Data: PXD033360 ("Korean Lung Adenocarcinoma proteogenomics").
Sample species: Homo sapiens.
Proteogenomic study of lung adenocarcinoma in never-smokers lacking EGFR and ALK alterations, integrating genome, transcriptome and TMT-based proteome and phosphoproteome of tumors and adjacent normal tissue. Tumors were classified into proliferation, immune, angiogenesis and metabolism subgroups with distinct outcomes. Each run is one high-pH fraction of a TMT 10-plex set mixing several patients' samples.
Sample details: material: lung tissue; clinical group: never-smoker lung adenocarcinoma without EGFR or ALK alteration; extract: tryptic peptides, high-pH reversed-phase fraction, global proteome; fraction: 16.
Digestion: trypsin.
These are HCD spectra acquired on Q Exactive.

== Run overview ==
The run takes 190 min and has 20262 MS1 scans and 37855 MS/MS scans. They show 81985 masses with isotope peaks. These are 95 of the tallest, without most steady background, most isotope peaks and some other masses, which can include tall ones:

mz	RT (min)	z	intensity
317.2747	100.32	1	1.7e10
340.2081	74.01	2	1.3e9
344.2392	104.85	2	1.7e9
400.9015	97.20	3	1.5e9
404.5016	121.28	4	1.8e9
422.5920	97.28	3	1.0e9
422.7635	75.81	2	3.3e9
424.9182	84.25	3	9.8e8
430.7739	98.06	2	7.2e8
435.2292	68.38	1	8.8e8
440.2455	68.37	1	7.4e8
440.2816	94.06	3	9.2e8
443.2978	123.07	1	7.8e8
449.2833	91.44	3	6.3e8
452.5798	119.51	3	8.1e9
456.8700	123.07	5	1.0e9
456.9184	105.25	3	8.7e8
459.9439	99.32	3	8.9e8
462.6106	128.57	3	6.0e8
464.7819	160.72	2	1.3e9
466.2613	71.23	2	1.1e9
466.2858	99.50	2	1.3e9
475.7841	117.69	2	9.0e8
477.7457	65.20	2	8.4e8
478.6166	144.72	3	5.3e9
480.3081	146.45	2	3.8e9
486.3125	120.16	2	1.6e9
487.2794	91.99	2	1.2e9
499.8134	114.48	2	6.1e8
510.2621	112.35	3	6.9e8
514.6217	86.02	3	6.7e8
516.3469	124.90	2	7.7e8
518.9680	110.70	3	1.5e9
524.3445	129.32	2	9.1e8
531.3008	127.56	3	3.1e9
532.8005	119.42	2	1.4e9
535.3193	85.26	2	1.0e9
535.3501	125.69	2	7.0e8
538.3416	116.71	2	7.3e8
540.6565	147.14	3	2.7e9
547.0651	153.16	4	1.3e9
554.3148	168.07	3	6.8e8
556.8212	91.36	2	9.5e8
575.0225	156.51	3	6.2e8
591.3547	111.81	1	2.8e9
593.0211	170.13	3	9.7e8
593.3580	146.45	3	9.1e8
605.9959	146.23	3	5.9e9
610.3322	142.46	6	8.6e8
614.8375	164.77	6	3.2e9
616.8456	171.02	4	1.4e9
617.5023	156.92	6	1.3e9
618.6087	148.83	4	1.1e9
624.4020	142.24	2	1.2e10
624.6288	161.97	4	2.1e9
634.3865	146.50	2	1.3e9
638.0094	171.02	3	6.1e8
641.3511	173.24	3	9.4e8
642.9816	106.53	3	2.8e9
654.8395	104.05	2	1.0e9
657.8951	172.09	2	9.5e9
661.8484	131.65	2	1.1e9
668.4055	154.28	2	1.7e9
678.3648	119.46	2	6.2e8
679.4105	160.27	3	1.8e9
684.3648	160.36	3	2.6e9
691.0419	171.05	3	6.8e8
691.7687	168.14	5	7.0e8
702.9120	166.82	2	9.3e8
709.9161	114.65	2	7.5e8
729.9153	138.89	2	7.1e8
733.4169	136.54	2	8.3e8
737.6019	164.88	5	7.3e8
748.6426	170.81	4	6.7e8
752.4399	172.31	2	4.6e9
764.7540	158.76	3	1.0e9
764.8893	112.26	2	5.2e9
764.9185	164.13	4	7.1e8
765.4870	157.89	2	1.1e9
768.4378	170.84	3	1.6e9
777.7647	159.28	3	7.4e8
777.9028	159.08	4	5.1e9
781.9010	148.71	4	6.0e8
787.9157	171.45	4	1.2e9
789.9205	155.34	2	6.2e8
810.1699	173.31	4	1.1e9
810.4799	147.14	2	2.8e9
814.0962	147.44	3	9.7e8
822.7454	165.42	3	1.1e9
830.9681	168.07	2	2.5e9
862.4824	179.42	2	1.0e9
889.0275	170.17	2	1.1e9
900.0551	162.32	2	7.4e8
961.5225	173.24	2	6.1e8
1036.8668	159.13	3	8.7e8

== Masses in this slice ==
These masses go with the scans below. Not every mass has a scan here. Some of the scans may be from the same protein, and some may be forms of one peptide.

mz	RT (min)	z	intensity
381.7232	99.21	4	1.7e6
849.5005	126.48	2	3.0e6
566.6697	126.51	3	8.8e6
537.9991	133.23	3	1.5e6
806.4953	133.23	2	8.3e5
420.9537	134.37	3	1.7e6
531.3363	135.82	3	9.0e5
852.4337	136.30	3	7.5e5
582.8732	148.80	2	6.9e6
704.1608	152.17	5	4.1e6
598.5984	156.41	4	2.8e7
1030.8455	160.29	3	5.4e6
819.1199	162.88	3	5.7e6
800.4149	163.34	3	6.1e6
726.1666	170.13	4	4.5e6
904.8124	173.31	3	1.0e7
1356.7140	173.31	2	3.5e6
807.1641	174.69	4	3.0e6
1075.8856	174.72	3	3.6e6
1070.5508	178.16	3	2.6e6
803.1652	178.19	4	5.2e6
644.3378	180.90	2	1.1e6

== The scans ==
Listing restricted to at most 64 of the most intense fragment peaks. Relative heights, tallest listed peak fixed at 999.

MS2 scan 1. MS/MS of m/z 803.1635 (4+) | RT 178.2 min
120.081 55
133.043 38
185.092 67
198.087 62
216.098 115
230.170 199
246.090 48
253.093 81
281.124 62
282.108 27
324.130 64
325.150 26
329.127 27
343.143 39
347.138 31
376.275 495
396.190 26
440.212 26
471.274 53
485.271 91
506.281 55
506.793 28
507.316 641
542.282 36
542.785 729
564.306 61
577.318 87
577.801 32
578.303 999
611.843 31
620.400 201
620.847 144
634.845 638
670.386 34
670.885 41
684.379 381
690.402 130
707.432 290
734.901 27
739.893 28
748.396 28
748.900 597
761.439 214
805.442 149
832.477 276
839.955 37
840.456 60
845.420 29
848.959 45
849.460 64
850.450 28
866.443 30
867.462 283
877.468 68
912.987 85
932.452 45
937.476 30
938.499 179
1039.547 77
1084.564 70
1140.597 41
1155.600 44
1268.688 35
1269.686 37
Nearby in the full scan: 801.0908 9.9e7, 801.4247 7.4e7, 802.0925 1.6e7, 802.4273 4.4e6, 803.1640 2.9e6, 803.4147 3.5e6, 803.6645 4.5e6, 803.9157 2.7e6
What each peak is: 578.303 is b9 2+, 542.785 is b8 2+, 507.316 is y2, 634.845 is b10 2+, 748.900 is b12 2+, 376.275 is y1, 684.379 is b11 2+, 707.432 is y4, 867.462 is y5, 832.477 is b6, 761.439 is b5, 620.400 is y3, 230.170 is intact tag, 938.499 is y6, 805.442 is b13 2+, 690.402 is b4, 216.098 is NT internal, 485.271 is b7 2+, 577.318 is b3, 912.987 is b16 2+, 253.093 is HD internal, 1039.547 is y7, 1084.564 is b8, 877.468 is b15 2+, 324.130 is AHD internal, 849.460 is y5-H2O, 198.087 is NT-H2O internal, 840.456 is b14-H2O 2+ isotope, 506.281 is b2, 120.081 is immonium F, 246.090 is MN internal, 848.959 is b14 2+, 1155.600 is b9, 1140.597 is y8, 133.043 is immonium C(cam), 839.955 is b14-H2O 2+, 1269.686 is b10 isotope, 1268.688 is b10, 347.138 is MNT internal, 739.893 is b12-H2O 2+, 329.127 is MNT-H2O internal
Possible peptides:
1) (+229.16)-FEALAAHDALVELSGAMNTTAC(+57.02)SLMK(+229.16) | near certain
Protein: Fumarate hydratase, mitochondrial (FH, P07954)

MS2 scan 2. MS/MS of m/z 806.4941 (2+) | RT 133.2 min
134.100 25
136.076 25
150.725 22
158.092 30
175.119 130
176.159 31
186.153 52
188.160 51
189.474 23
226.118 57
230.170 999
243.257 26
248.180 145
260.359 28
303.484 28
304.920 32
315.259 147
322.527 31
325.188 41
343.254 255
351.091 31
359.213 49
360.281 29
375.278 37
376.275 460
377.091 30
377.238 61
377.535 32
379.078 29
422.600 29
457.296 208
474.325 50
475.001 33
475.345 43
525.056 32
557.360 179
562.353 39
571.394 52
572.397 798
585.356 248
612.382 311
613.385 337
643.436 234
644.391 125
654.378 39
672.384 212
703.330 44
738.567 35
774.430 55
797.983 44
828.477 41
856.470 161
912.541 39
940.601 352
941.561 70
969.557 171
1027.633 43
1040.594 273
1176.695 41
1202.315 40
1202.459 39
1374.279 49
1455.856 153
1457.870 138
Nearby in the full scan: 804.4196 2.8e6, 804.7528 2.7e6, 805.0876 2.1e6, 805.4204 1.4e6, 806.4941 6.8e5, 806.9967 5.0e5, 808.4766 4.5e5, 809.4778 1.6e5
What each peak is: 230.170 is intact tag, 572.397 is y3, 376.275 is y1, 940.601 is y7, 1040.594 is b8, 343.254 is b1, 585.356 is b3, 643.436 is y4, 672.384 is b4, 457.296 is b2, 557.360 is a3, 969.557 is b7, 856.470 is b6, 315.259 is a1, 644.391 is a4, 941.561 is a7, 797.983 is p-NH3 2+, 1027.633 is y8, 475.345 is y2, 828.477 is a6, 654.378 is b4-H2O
Possible peptides:
1) (+229.16)-LNQSPSLAPVK(+229.16) | near certain
Protein: Activity-dependent neuroprotector homeobox protein (ADNP, Q9H2P0)

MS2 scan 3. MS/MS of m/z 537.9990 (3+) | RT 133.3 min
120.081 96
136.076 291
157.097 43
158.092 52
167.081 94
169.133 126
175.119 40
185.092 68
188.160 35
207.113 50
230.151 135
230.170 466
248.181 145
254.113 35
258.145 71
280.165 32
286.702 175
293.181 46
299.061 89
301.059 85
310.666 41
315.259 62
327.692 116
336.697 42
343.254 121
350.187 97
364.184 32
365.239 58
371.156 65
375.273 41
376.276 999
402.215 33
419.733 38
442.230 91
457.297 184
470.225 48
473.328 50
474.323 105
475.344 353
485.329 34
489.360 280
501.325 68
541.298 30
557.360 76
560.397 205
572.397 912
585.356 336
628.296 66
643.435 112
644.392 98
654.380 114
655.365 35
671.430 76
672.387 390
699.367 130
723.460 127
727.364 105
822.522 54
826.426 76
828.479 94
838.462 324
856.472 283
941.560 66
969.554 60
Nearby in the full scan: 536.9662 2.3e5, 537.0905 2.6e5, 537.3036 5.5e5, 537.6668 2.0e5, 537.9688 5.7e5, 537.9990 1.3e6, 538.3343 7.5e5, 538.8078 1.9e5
The same neutral mass as scan 2, at another charge and at about the same time. Recurring here: scan 2's b3, b4, b6, b7, y1, y2, y3 and y4.
What each peak is: 376.276 is y1, 572.397 is y3, 230.170 is intact tag, 672.387 is b4, 475.344 is y2, 585.356 is b3, 838.462 is b6-H2O, 856.472 is b6, 457.297 is b2, 286.702 is y3 2+, 343.254 is b1, 654.380 is b4-H2O, 643.435 is y4, 644.392 is a4, 828.479 is a6, 167.081 is SP-H2O internal, 557.360 is a3, 185.092 is SP internal, 941.560 is a7, 315.259 is a1, 969.554 is b7, 157.097 is SP-CO internal, 655.365 is b4-NH3
Possible peptides:
1) (+229.16)-LNQSPSLAPVK(+229.16) | near certain
Protein: Activity-dependent neuroprotector homeobox protein (ADNP, Q9H2P0)

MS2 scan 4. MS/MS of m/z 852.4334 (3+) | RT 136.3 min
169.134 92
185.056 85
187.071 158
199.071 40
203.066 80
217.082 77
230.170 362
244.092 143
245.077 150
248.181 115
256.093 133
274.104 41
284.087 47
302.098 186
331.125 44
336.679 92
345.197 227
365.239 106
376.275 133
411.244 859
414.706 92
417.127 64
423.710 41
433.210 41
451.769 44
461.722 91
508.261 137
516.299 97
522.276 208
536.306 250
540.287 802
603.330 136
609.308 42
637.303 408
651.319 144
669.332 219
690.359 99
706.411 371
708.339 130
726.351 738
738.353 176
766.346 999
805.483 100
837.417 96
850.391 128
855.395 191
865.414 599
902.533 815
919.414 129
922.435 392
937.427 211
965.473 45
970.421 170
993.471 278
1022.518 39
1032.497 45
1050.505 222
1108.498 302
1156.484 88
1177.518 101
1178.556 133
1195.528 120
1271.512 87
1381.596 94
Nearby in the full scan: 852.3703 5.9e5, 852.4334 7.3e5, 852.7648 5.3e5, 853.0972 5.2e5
What each peak is: 902.533 is y6, 706.411 is y4, 230.170 is intact tag, 536.306 is y2, 345.197 is y4-NH3 2+, 1050.505 is b8, 937.427 is b7, 603.330 is b4, 376.275 is y1, 1178.556 is b9, 919.414 is b7-H2O, 850.391 is b6, 805.483 is y5, 690.359 is b5, 516.299 is b3, 1032.497 is b8-H2O, 451.769 is y6 2+, 1022.518 is a8
Possible peptides:
1) (+229.16)-SQASSC(+57.02)SLQSSDSVPVGLC(+57.02)K(+229.16) | near certain
Protein: Fetuin-B (FETUB, Q9UGM5)

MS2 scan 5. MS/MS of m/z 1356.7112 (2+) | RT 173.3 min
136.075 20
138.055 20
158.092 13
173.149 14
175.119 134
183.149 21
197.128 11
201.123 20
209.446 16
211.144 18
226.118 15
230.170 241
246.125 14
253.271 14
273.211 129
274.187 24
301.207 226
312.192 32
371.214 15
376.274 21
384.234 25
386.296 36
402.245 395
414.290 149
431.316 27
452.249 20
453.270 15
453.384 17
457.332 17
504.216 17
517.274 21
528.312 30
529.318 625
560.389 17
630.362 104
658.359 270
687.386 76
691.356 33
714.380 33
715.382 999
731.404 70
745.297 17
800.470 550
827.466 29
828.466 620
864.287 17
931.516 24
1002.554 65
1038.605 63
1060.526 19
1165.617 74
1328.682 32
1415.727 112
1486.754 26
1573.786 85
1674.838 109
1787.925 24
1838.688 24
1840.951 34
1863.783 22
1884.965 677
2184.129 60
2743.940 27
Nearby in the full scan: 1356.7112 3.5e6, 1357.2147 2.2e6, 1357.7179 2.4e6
What each peak is: 715.382 is b5, 1884.965 is y17, 529.318 is b3, 828.466 is b6, 800.470 is a6, 402.245 is y3, 658.359 is b4, 230.170 is intact tag, 301.207 is b1, 414.290 is b2, 175.119 is y1, 273.211 is a1, 1415.727 is y12, 1674.838 is y15, 630.362 is y5, 1573.786 is y14, 687.386 is a5, 1165.617 is y10, 731.404 is y6, 1002.554 is y9, 1038.605 is b8, 2184.129 is y20, 386.296 is a2, 714.380 is y6-NH3, 312.192 is PIT internal, 1328.682 is y11, 1486.754 is y13, 384.234 is y3-H2O, 931.516 is y8, 274.187 is y2, 1787.925 is y16, 183.149 is IP-CO internal, 517.274 is y4, 136.075 is immonium Y, 201.123 is TV internal, 211.144 is IP internal, 158.092 is y1-NH3
Possible peptides:
1) (+229.16)-ALDEGIPITSASYYATVTLDQVR | very likely
Protein: Queuosine 5'-phosphate N-glycosylase/hydrolase (QNG1, Q5T6V5)

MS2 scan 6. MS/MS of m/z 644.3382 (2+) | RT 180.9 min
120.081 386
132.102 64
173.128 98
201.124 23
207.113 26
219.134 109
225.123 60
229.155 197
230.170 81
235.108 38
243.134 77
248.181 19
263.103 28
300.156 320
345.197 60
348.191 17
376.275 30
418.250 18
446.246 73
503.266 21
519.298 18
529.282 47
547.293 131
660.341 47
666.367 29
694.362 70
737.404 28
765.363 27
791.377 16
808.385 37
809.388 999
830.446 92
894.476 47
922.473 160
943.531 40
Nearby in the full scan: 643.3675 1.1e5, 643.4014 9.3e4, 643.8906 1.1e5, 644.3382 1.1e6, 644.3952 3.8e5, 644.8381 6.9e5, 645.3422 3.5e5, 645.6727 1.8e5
What each peak is: 809.388 is b5, 120.081 is immonium F, 922.473 is b6, 547.293 is b3, 219.134 is y2, 230.170 is intact tag, 446.246 is b2, 694.362 is b4, 132.102 is y1, 345.197 is b1, 529.282 is b3-H2O, 894.476 is a6, 235.108 is FS internal, 666.367 is a4, 263.103 is FD internal, 207.113 is FS-CO internal, 201.124 is y2-H2O, 418.250 is a2, 519.298 is a3, 348.191 is y3-H2O, 791.377 is b5-H2O
Possible peptides:
1) (+229.16)-DTTFDLFSI | near certain
Protein: Thrombospondin-2 (THBS2, P35442)

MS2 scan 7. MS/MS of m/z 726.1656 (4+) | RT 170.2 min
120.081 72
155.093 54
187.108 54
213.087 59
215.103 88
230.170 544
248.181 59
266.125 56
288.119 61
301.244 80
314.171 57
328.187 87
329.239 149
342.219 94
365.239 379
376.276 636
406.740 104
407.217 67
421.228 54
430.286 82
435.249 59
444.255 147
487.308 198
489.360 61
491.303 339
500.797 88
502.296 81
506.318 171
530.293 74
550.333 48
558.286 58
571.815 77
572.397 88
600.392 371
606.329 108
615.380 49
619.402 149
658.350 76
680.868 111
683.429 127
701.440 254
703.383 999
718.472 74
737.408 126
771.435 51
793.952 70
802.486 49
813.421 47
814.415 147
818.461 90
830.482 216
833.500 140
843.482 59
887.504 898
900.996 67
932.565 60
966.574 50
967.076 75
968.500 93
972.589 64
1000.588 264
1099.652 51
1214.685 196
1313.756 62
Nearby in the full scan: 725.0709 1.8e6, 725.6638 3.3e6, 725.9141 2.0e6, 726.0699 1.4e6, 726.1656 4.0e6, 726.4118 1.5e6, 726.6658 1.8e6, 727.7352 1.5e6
What each peak is: 683.429 is y6, 406.740 is y7 2+, 342.219 is y6 2+, 430.286 is a2, 967.076 is b14 2+, 120.081 is immonium F, 435.249 is y8 2+
Possible peptides:
1) (+229.16)-LDEALRLYLEAFRLPGEAPVIQR picked at isotope +3 | toss-up
Protein: Golgi-specific brefeldin A-resistance guanine nucleotide exchange factor 1 (GBF1, Q92538), if the peptide is right

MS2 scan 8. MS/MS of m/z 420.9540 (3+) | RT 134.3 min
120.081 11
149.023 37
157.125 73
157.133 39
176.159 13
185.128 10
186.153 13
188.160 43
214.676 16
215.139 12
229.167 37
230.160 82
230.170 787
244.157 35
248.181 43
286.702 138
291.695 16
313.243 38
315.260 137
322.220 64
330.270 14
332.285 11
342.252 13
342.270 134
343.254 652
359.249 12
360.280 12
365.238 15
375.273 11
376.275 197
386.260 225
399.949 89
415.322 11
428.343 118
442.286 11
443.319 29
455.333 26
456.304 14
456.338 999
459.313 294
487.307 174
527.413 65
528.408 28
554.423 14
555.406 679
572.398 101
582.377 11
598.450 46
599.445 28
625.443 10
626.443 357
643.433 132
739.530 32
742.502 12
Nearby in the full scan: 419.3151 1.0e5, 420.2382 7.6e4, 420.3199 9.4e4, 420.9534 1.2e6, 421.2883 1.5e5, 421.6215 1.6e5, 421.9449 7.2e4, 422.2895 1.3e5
What each peak is: no ion series assigned
Possible peptides: none found

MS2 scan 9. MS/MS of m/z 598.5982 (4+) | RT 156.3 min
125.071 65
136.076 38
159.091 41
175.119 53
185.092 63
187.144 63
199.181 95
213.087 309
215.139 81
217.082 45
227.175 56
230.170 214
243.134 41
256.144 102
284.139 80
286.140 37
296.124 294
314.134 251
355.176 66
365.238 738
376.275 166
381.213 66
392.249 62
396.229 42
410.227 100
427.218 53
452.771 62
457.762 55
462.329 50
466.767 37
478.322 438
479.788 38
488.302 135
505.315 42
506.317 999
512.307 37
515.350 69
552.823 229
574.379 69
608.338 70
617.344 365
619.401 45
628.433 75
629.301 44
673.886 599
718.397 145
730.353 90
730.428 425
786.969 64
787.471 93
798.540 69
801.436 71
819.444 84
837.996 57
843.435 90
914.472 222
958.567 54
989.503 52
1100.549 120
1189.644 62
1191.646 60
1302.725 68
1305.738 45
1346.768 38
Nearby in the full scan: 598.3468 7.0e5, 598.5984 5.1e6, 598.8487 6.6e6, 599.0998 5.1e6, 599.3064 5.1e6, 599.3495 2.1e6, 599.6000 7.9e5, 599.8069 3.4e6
What each peak is: 506.317 is b2, 365.238 is a1, 673.886 is y9 2+, 478.322 is a2, 730.428 is y10 2+, 617.344 is y8 2+, 213.087 is PD internal, 296.124 is PDT-H2O internal, 314.134 is PDT internal, 552.823 is y7 2+, 230.170 is intact tag, 376.275 is y1, 718.397 is b4, 488.302 is y6 2+, 199.181 is LL-CO internal, 787.471 is y11 2+ isotope, 819.444 is b5, 215.139 is TL internal, 628.433 is y3-NH3, 801.436 is b5-H2O, 608.338 is y8-H2O 2+, 798.540 is y5-NH3, 515.350 is y2-NH3, 786.969 is y11 2+, 185.092 is PD-CO internal, 187.144 is TL-CO internal, 227.175 is LL internal, 958.567 is y6-NH3, 427.218 is LPDT internal, 217.082 is DT internal, 243.134 is LE internal, 479.788 is y6-NH3 2+, 136.076 is immonium Y, 1346.768 is y9
Possible peptides:
1) (+229.16)-YLPDTLLLEEC(+57.02)GLLRK(+229.16) | near certain
Protein: Catechol O-methyltransferase (COMT, P21964)

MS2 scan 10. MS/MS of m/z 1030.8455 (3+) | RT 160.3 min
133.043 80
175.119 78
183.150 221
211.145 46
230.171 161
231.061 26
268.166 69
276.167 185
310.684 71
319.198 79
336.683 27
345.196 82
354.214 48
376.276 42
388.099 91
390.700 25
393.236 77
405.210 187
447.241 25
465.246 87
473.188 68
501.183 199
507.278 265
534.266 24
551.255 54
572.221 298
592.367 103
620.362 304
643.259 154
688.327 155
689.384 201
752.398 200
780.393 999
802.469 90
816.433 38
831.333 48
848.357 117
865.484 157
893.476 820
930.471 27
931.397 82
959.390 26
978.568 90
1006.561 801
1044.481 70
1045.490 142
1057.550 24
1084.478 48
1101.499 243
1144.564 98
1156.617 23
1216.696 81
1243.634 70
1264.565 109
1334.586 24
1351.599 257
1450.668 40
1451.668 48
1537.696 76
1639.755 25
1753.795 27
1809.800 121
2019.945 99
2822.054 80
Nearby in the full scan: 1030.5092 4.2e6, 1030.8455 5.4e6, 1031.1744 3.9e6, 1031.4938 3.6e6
What each peak is: 780.393 is b4, 893.476 is b5, 1006.561 is b6, 620.362 is b3, 507.278 is b2, 1351.599 is y12-CH4SO, 1101.499 is y10-CH4SO, 183.150 is IP-CO internal, 752.398 is a4, 405.210 is y3, 276.167 is y2, 230.171 is intact tag, 865.484 is a5, 688.327 is y6, 1045.490 is y9-CH4SO isotope, 1809.800 is y18-CH4SO, 848.357 is y7, 1264.565 is y11-CH4SO, 592.367 is a3, 2019.945 is y20-CH4SO, 978.568 is a6, 931.397 is y8-CH4SO, 1216.696 is b8, 133.043 is immonium C(cam), 175.119 is y1, 393.236 is b1, 1537.696 is y14-CH4SO, 1044.481 is y9-CH4SO, 268.166 is PIG internal, 831.333 is y7-NH3, 1451.668 is y13-CH4SO isotope, 211.145 is IP internal, 1450.668 is y13-CH4SO
Possible peptides:
1) (+229.16)-YNLC(+57.02)IIPIGGGTSVSYGLM(+15.99)C(+57.02)PADETR picked at isotope +1 | very likely
Protein: Alkyldihydroxyacetonephosphate synthase, peroxisomal (AGPS, O00116)

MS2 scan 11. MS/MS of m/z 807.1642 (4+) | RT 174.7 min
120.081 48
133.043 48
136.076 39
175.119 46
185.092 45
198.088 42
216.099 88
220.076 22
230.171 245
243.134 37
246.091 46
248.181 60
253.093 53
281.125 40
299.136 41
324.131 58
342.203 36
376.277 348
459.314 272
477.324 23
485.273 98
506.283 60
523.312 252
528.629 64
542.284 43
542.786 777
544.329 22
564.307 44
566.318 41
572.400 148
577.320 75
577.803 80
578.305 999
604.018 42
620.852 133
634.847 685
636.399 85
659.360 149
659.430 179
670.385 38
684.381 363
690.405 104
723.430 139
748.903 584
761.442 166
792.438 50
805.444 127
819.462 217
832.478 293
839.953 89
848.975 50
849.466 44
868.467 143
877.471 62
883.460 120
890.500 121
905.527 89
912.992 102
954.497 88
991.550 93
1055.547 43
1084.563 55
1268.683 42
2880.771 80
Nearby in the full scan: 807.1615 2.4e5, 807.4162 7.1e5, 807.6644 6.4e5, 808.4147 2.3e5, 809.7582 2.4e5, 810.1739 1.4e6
Compared with scan 1, this peptide measures about 16.00 Da heavier. Shared peaks include that scan's b10, b10 2+, b11 2+, b12 2+, b13 2+, b15 2+, b16 2+ and y1. Shifted by that mass: that scan's y2 to 523.312, y3 to 636.399, y4 to 723.430, y5 to 883.460, y6 to 954.497.
What each peak is: 578.305 is b9 2+, 542.786 is b8 2+, 634.847 is b10 2+, 748.903 is b12 2+, 684.381 is b11 2+, 376.277 is y1, 832.478 is b6, 459.314 is y2-CH4SO, 523.312 is y2, 230.171 is intact tag, 819.462 is y5-CH4SO, 659.430 is y4-CH4SO, 761.442 is b5, 572.400 is y3-CH4SO, 868.467 is b15-H2O 2+, 723.430 is y4, 805.444 is b13 2+, 890.500 is y6-CH4SO, 883.460 is y5, 690.405 is b4, 912.992 is b16 2+, 485.273 is b7 2+, 991.550 is y7-CH4SO, 839.953 is b14-H2O 2+, 216.099 is NT internal, 954.497 is y6, 636.399 is y3, 577.320 is b3, 877.471 is b15 2+, 506.283 is b2, 324.131 is AHD internal, 1084.563 is b8, 253.093 is HD internal, 120.081 is immonium F, 133.043 is immonium C(cam), 246.091 is MN internal, 1055.547 is y7, 198.088 is NT-H2O internal, 1268.683 is b10, 243.134 is EL internal, 342.203 is LVE internal
Possible peptides:
1) (+229.16)-FEALAAHDALVELSGAMNTTAC(+57.02)SLM(+15.99)K(+229.16) | near certain
Protein: Fumarate hydratase, mitochondrial (FH, P07954)

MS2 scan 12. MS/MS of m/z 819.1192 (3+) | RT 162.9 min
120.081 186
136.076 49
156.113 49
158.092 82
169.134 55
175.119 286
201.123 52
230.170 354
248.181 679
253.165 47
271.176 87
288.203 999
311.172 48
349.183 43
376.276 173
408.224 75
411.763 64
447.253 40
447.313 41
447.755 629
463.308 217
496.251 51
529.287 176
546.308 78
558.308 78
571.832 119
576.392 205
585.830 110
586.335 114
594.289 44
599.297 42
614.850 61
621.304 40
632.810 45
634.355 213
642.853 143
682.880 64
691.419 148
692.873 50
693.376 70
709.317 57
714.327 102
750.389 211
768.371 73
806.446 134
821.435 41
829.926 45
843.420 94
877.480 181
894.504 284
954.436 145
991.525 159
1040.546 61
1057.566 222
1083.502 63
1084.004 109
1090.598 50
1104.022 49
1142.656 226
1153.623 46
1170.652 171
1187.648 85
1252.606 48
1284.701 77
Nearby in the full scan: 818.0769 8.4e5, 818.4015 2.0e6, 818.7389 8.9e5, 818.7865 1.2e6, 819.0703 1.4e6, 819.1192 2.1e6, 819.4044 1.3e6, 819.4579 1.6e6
What each peak is: 447.755 is b5 2+, 230.170 is intact tag, 894.504 is b5, 1142.656 is a7, 1057.566 is b6, 463.308 is y2, 634.355 is b8 2+, 576.392 is y3, 120.081 is immonium F, 877.480 is y6, 529.287 is b6 2+, 376.276 is y1, 1170.652 is b7, 991.525 is y7, 691.419 is y4, 642.853 is y10 2+, 806.446 is y5, 586.335 is b7 2+ isotope, 585.830 is b7 2+, 1187.648 is y9, 1284.701 is y10, 408.224 is PPVN internal, 693.376 is y16 3+, 682.880 is b9 2+, 1040.546 is b6-NH3, 201.123 is LS internal, 1090.598 is y8, 136.076 is immonium Y, 311.172 is PVN internal, 1153.623 is b7-NH3, 829.926 is y13-NH3 2+, 594.289 is PPVNAD internal
Possible peptides:
1) (+229.16)-FVRFDYIPPVNADDLSK(+229.16) picked at isotope +1 | near certain
Protein: Thrombospondin-2 (THBS2, P35442)

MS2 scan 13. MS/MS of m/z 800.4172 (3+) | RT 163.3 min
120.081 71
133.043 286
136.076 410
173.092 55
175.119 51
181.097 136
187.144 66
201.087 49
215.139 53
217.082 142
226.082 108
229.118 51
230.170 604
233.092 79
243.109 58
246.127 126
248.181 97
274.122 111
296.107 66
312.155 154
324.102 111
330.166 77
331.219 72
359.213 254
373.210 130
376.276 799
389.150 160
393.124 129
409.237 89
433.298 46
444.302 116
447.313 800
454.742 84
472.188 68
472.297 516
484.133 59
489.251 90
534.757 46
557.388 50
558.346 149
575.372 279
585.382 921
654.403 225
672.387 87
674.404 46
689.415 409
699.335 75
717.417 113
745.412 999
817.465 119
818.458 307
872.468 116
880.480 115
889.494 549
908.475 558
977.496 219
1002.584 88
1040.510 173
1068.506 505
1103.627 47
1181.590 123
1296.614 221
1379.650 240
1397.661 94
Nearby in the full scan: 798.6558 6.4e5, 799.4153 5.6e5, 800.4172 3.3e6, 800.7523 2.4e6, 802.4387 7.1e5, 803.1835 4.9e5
What each peak is: 745.412 is b4, 585.382 is b3, 447.313 is y2, 376.276 is y1, 230.170 is intact tag, 908.475 is b5, 889.494 is y6, 472.297 is b2, 1068.506 is b6, 136.076 is immonium Y, 689.415 is y4, 818.458 is y5, 133.043 is immonium C(cam), 575.372 is y3, 359.213 is b1, 1379.650 is b9-H2O, 1296.614 is b8, 1040.510 is a6, 389.150 is C(+57.02)LD internal, 312.155 is LDT-H2O internal, 558.346 is y3-NH3, 217.082 is DT internal, 246.127 is IC(+57.02)-CO internal, 1181.590 is b7, 444.302 is a2, 872.468 is y6-NH3, 880.480 is a5, 717.417 is a4, 324.102 is C(+57.02)Y internal, 274.122 is IC(+57.02) internal, 1397.661 is b9, 1002.584 is y7, 672.387 is y4-NH3, 330.166 is LDT internal, 331.219 is a1, 187.144 is TI-CO internal, 296.107 is C(+57.02)Y-CO internal, 484.133 is C(+57.02)YC(+57.02) internal, 243.109 is NQ internal, 173.092 is AE-CO internal, 215.139 is TI internal, 229.118 is LD internal, 557.388 is a3, 201.087 is AE internal, 1103.627 is y8
Possible peptides:
1) (+229.16)-ELIC(+57.02)YC(+57.02)LDTIAENQAK(+229.16) | near certain
Protein: DNA repair protein XRCC4 (XRCC4, Q13426)

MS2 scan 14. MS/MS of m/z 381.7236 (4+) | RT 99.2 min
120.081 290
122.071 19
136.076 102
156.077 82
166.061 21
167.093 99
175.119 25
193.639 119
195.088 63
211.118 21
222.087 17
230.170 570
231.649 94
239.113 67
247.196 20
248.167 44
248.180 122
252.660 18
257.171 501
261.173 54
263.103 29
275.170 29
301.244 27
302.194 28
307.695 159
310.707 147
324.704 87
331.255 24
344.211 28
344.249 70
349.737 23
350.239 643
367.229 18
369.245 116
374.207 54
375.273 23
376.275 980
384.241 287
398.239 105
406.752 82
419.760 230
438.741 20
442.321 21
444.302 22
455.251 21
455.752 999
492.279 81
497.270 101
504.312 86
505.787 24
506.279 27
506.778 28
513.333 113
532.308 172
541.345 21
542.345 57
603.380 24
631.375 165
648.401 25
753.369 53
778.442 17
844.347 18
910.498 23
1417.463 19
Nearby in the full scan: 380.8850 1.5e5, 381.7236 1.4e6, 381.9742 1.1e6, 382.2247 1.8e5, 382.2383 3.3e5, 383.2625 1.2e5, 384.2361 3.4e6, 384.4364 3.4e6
What each peak is: 455.752 is b5 2+, 376.275 is y1, 230.170 is intact tag, 257.171 is y2 2+, 120.081 is immonium F, 532.308 is b2-NH3, 631.375 is b3-NH3, 307.695 is y3 2+, 193.639 is b1 2+, 513.333 is y2, 398.239 is b4 2+, 136.076 is immonium Y, 497.270 is b6-H2O 2+, 324.704 is b3 2+, 239.113 is TH internal, 275.170 is b2 2+, 263.103 is FD internal, 506.778 is b6 2+ isotope, 506.279 is b6 2+, 648.401 is b3, 910.498 is b5, 211.118 is TH-CO internal, 438.741 is y5 2+, 778.442 is b4-NH3
Possible peptides:
1) (+229.16)-RYVFDTHK(+229.16) | near certain
Protein: Selenocysteine-specific elongation factor (EEFSEC, P57772)

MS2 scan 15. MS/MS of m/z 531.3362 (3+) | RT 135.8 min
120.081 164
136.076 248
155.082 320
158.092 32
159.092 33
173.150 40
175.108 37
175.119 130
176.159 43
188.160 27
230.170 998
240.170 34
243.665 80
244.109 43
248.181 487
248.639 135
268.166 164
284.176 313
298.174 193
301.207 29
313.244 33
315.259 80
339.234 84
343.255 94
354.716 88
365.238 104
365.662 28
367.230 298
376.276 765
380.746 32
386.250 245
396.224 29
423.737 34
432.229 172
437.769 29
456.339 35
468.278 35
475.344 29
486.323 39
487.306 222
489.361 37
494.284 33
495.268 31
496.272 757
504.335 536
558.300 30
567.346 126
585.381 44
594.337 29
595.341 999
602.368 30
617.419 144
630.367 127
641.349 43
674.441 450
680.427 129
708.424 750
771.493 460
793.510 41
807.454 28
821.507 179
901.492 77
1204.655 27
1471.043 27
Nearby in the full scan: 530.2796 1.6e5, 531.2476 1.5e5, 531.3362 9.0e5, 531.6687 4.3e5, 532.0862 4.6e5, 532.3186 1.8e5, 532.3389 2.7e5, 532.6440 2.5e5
What each peak is: 595.341 is b3, 230.170 is intact tag, 376.276 is y1, 496.272 is b2, 708.424 is b4, 504.335 is y2, 771.493 is y5, 674.441 is y4, 155.082 is PG internal, 367.230 is b1, 386.250 is y5 2+, 487.306 is y2-NH3, 298.174 is b3 2+, 821.507 is b5, 268.166 is LPG internal, 617.419 is y3, 248.639 is b2 2+, 680.427 is a4, 567.346 is a3, 354.716 is b4 2+, 339.234 is a1, 793.510 is a5, 486.323 is y2-H2O, 468.278 is a2, 396.224 is PGLQ internal
Possible peptides:
1) (+229.16)-HEVLLPGLQK(+229.16) | near certain
Protein: Fumarate hydratase, mitochondrial (FH, P07954)

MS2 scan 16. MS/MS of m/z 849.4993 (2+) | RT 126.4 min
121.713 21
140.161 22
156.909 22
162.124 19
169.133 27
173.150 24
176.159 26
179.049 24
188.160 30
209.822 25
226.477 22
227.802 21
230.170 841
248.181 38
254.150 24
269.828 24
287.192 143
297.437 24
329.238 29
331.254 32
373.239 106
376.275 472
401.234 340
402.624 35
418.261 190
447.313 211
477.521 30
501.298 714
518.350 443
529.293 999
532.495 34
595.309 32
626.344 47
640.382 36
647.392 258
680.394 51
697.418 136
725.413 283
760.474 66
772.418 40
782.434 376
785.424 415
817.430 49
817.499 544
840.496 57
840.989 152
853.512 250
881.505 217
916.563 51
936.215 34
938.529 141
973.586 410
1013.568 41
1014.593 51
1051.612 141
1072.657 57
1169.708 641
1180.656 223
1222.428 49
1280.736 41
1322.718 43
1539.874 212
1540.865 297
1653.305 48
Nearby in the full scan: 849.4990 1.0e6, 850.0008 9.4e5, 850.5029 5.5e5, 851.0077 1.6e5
What each peak is: 529.293 is b3, 230.170 is intact tag, 501.298 is a3, 1169.708 is y10, 817.499 is y6, 376.275 is y1, 518.350 is y3, 973.586 is y8, 782.434 is b6, 401.234 is b2, 725.413 is b5, 647.392 is y4, 853.512 is a7, 1180.656 is b10, 881.505 is b7, 447.313 is y2, 840.989 is p-NH3 2+, 287.192 is b1, 1051.612 is b9, 938.529 is b8, 697.418 is a5, 373.239 is a2, 760.474 is y5, 840.496 is p-H2O 2+, 1072.657 is y9, 916.563 is y7, 626.344 is b4, 1322.718 is b12, 1280.736 is y11-NH3, 640.382 is y11-H2O 2+, 254.150 is PVG internal
Possible peptides:
1) (+229.16)-GNQPVGVGLEAAK(+229.16) | near certain
Protein: Thrombospondin-2 (THBS2, P35442)

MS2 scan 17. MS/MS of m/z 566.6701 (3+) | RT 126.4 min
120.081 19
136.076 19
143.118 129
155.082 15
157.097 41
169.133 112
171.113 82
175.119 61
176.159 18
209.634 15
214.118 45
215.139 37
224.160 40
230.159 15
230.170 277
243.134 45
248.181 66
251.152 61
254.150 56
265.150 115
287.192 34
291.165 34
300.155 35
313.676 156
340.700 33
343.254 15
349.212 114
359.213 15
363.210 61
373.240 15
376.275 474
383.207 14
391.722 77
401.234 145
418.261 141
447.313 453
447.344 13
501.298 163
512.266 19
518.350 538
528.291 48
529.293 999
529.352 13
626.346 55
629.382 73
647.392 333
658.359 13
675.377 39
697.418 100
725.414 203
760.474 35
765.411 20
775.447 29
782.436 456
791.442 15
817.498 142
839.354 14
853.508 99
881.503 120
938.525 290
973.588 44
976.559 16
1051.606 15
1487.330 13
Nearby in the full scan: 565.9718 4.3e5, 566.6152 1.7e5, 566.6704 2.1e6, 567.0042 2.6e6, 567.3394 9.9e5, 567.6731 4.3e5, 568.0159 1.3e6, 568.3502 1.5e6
Same neutral mass as scan 16, in a different charge state and at about the same time. The peaks in common include that scan's b9, y1, y2, y3, y4, y5, y6 and y8.
What each peak is: 529.293 is b3, 518.350 is y3, 376.275 is y1, 782.436 is b6, 447.313 is y2, 647.392 is y4, 938.525 is b8, 230.170 is intact tag, 725.414 is b5, 501.298 is a3, 401.234 is b2, 817.498 is y6, 143.118 is GL-CO internal, 881.503 is b7, 697.418 is a5, 853.508 is a7, 171.113 is GL internal, 629.382 is y4-H2O, 254.150 is PVG internal, 626.346 is b4, 214.118 is GVG internal, 243.134 is LE internal, 973.588 is y8, 157.097 is VG internal, 224.160 is y2 2+, 215.139 is LE-CO internal, 760.474 is y5, 300.155 is GLE internal, 287.192 is b1, 765.411 is b6-NH3, 512.266 is b3-NH3, 1051.606 is b9, 373.240 is a2
Possible peptides:
1) (+229.16)-GNQPVGVGLEAAK(+229.16) | near certain
Protein: Thrombospondin-2 (THBS2, P35442)

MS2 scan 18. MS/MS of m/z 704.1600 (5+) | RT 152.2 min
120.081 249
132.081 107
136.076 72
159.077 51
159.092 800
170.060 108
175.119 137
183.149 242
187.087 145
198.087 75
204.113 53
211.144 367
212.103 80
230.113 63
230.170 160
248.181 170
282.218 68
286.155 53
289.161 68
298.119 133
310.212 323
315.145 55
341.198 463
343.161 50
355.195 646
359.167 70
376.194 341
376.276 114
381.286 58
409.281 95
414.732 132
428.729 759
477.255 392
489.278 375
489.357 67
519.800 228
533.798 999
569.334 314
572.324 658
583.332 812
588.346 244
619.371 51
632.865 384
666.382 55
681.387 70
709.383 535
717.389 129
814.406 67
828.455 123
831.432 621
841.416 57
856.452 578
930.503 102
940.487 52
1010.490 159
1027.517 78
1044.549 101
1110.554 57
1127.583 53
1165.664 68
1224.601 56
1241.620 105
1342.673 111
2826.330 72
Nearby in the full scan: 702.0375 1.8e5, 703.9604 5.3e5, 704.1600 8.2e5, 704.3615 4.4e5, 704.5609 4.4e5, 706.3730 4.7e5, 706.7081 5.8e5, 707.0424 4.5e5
What each peak is: 533.798 is b7 2+, 583.332 is b8 2+, 159.092 is immonium W, 428.729 is b5 2+, 572.324 is b3, 355.195 is b4 2+, 831.432 is y7, 856.452 is b5, 709.383 is b4, 477.255 is b6 2+, 632.865 is b9 2+, 489.278 is y4, 211.144 is PL internal, 376.194 is y3, 310.212 is PLV internal, 120.081 is immonium F, 588.346 is y5, 183.149 is PL-CO internal, 230.170 is intact tag, 175.119 is y1, 717.389 is y6, 828.455 is a5, 1342.673 is y12-CH4SO, 1241.620 is y11-CH4SO, 930.503 is y8, 1044.549 is y9, 409.281 is PLVV internal, 212.103 is QT-H2O internal, 1027.517 is y9-NH3, 359.167 is y3-NH3, 681.387 is a4, 289.161 is y2, 1165.664 is b8, 814.406 is y7-NH3, 230.113 is QT internal, 315.145 is WQ internal, 1127.583 is y10-CH4SO, 286.155 is VW internal, 159.077 is TG internal, 343.161 is VNE internal
Possible peptides:
1) (+229.16)-LNDHFPLVVWQTGSGTQTNM(+15.99)NVNEVISNR picked at isotope +1 | very likely
2) (+229.16)-LNDHFPLVVW(+15.99)QTGSGTQTNMNVNEVISNR picked at isotope +1 | long shot
Protein: Fumarate hydratase, mitochondrial (FH, P07954)

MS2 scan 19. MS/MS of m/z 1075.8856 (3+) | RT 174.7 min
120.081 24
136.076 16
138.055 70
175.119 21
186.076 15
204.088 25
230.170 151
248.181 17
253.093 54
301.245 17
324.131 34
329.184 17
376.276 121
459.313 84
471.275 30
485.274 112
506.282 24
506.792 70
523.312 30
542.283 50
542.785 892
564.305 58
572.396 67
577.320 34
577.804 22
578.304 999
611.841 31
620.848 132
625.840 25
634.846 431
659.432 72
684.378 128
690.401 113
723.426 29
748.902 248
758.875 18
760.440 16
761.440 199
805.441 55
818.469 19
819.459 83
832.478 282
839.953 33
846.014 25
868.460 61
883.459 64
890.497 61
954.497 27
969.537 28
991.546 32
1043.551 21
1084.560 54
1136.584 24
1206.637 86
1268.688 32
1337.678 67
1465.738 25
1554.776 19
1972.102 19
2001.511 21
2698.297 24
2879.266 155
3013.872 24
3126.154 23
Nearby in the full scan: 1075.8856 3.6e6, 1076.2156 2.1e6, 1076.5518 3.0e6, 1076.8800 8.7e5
The same neutral mass as scan 11, in a different charge state and at about the same time. Shared peaks include scan 11's b11 2+, b12 2+, b13 2+, y1, y2, y4, y5 and y6.
What each peak is: 578.304 is b9 2+, 542.785 is b8 2+, 634.846 is b10 2+, 832.478 is b6, 748.902 is b12 2+, 761.440 is b5, 230.170 is intact tag, 684.378 is b11 2+, 376.276 is y1, 690.401 is b4, 485.274 is b7 2+, 1206.637 is y9-CH4SO, 459.313 is y2-CH4SO, 819.459 is y5-CH4SO, 659.432 is y4-CH4SO, 1337.678 is y10-CH4SO, 572.396 is y3-CH4SO, 883.459 is y5, 890.497 is y6-CH4SO, 868.460 is b15-H2O 2+, 805.441 is b13 2+, 253.093 is HD internal, 1084.560 is b8, 577.320 is b3, 324.131 is AHD internal, 839.953 is b14-H2O 2+, 991.546 is y7-CH4SO, 1268.688 is b10, 523.312 is y2, 723.426 is y4, 969.537 is b7, 954.497 is y6, 625.840 is b10-H2O 2+, 1465.738 is y12-CH4SO, 506.282 is b2, 1136.584 is b20 2+, 120.081 is immonium F, 329.184 is LSGA internal
Possible peptides:
1) (+229.16)-FEALAAHDALVELSGAMNTTAC(+57.02)SLM(+15.99)K(+229.16) | near certain
Protein: Fumarate hydratase, mitochondrial (FH, P07954)

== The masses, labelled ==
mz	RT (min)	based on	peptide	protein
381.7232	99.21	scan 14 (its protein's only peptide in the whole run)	(+229.16)-RYVFDTHK(+229.16)	EEFSEC (rests on one peptide)
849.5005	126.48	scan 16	(+229.16)-GNQPVGVGLEAAK(+229.16)	THBS2
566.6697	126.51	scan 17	(+229.16)-GNQPVGVGLEAAK(+229.16)	THBS2
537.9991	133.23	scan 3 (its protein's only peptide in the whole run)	(+229.16)-LNQSPSLAPVK(+229.16)	ADNP (rests on one peptide)
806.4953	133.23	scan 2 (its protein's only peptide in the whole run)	(+229.16)-LNQSPSLAPVK(+229.16)	ADNP (rests on one peptide)
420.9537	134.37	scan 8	unlabelled	-
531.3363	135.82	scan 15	(+229.16)-HEVLLPGLQK(+229.16)	FH
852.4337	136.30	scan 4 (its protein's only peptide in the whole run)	(+229.16)-SQASSC(+57.02)SLQSSDSVPVGLC(+57.02)K(+229.16)	FETUB (rests on one peptide)
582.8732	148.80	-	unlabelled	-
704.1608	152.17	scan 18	(+229.16)-LNDHFPLVVWQTGSGTQTNM(+15.99)NVNEVISNR picked at isotope +1 (site uncertain)	FH
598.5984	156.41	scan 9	(+229.16)-YLPDTLLLEEC(+57.02)GLLRK(+229.16)	COMT
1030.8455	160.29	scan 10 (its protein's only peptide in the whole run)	(+229.16)-YNLC(+57.02)IIPIGGGTSVSYGLM(+15.99)C(+57.02)PADETR picked at isotope +1	AGPS (rests on one peptide)
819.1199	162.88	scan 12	(+229.16)-FVRFDYIPPVNADDLSK(+229.16) picked at isotope +1	THBS2
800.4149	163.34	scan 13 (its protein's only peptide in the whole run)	(+229.16)-ELIC(+57.02)YC(+57.02)LDTIAENQAK(+229.16)	XRCC4 (rests on one peptide)
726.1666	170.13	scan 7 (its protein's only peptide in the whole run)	(+229.16)-LDEALRLYLEAFRLPGEAPVIQR picked at isotope +3 (uncertain)	GBF1, if the peptide is right (rests on one peptide)
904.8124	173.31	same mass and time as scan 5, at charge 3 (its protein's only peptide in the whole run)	(+229.16)-ALDEGIPITSASYYATVTLDQVR	QNG1 (rests on one peptide)
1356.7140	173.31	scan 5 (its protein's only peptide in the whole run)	(+229.16)-ALDEGIPITSASYYATVTLDQVR	QNG1 (rests on one peptide)
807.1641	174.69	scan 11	(+229.16)-FEALAAHDALVELSGAMNTTAC(+57.02)SLM(+15.99)K(+229.16)	FH
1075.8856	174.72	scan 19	(+229.16)-FEALAAHDALVELSGAMNTTAC(+57.02)SLM(+15.99)K(+229.16)	FH
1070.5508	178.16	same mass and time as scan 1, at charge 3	(+229.16)-FEALAAHDALVELSGAMNTTAC(+57.02)SLMK(+229.16)	FH
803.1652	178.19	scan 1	(+229.16)-FEALAAHDALVELSGAMNTTAC(+57.02)SLMK(+229.16)	FH
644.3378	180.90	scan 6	(+229.16)-DTTFDLFSI	THBS2

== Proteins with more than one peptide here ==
- Scans 1, 11, 15, 18 and 19: 3 peptides of Fumarate hydratase, mitochondrial (FH, P07954). These scans cover residues 132-160, 204-213 and 312-337 of its 510 residues.
- Scans 6, 12, 16 and 17: 3 peptides of Thrombospondin-2 (THBS2, P35442). These scans cover residues 24-32, 57-73 and 628-640 of its 1172 residues.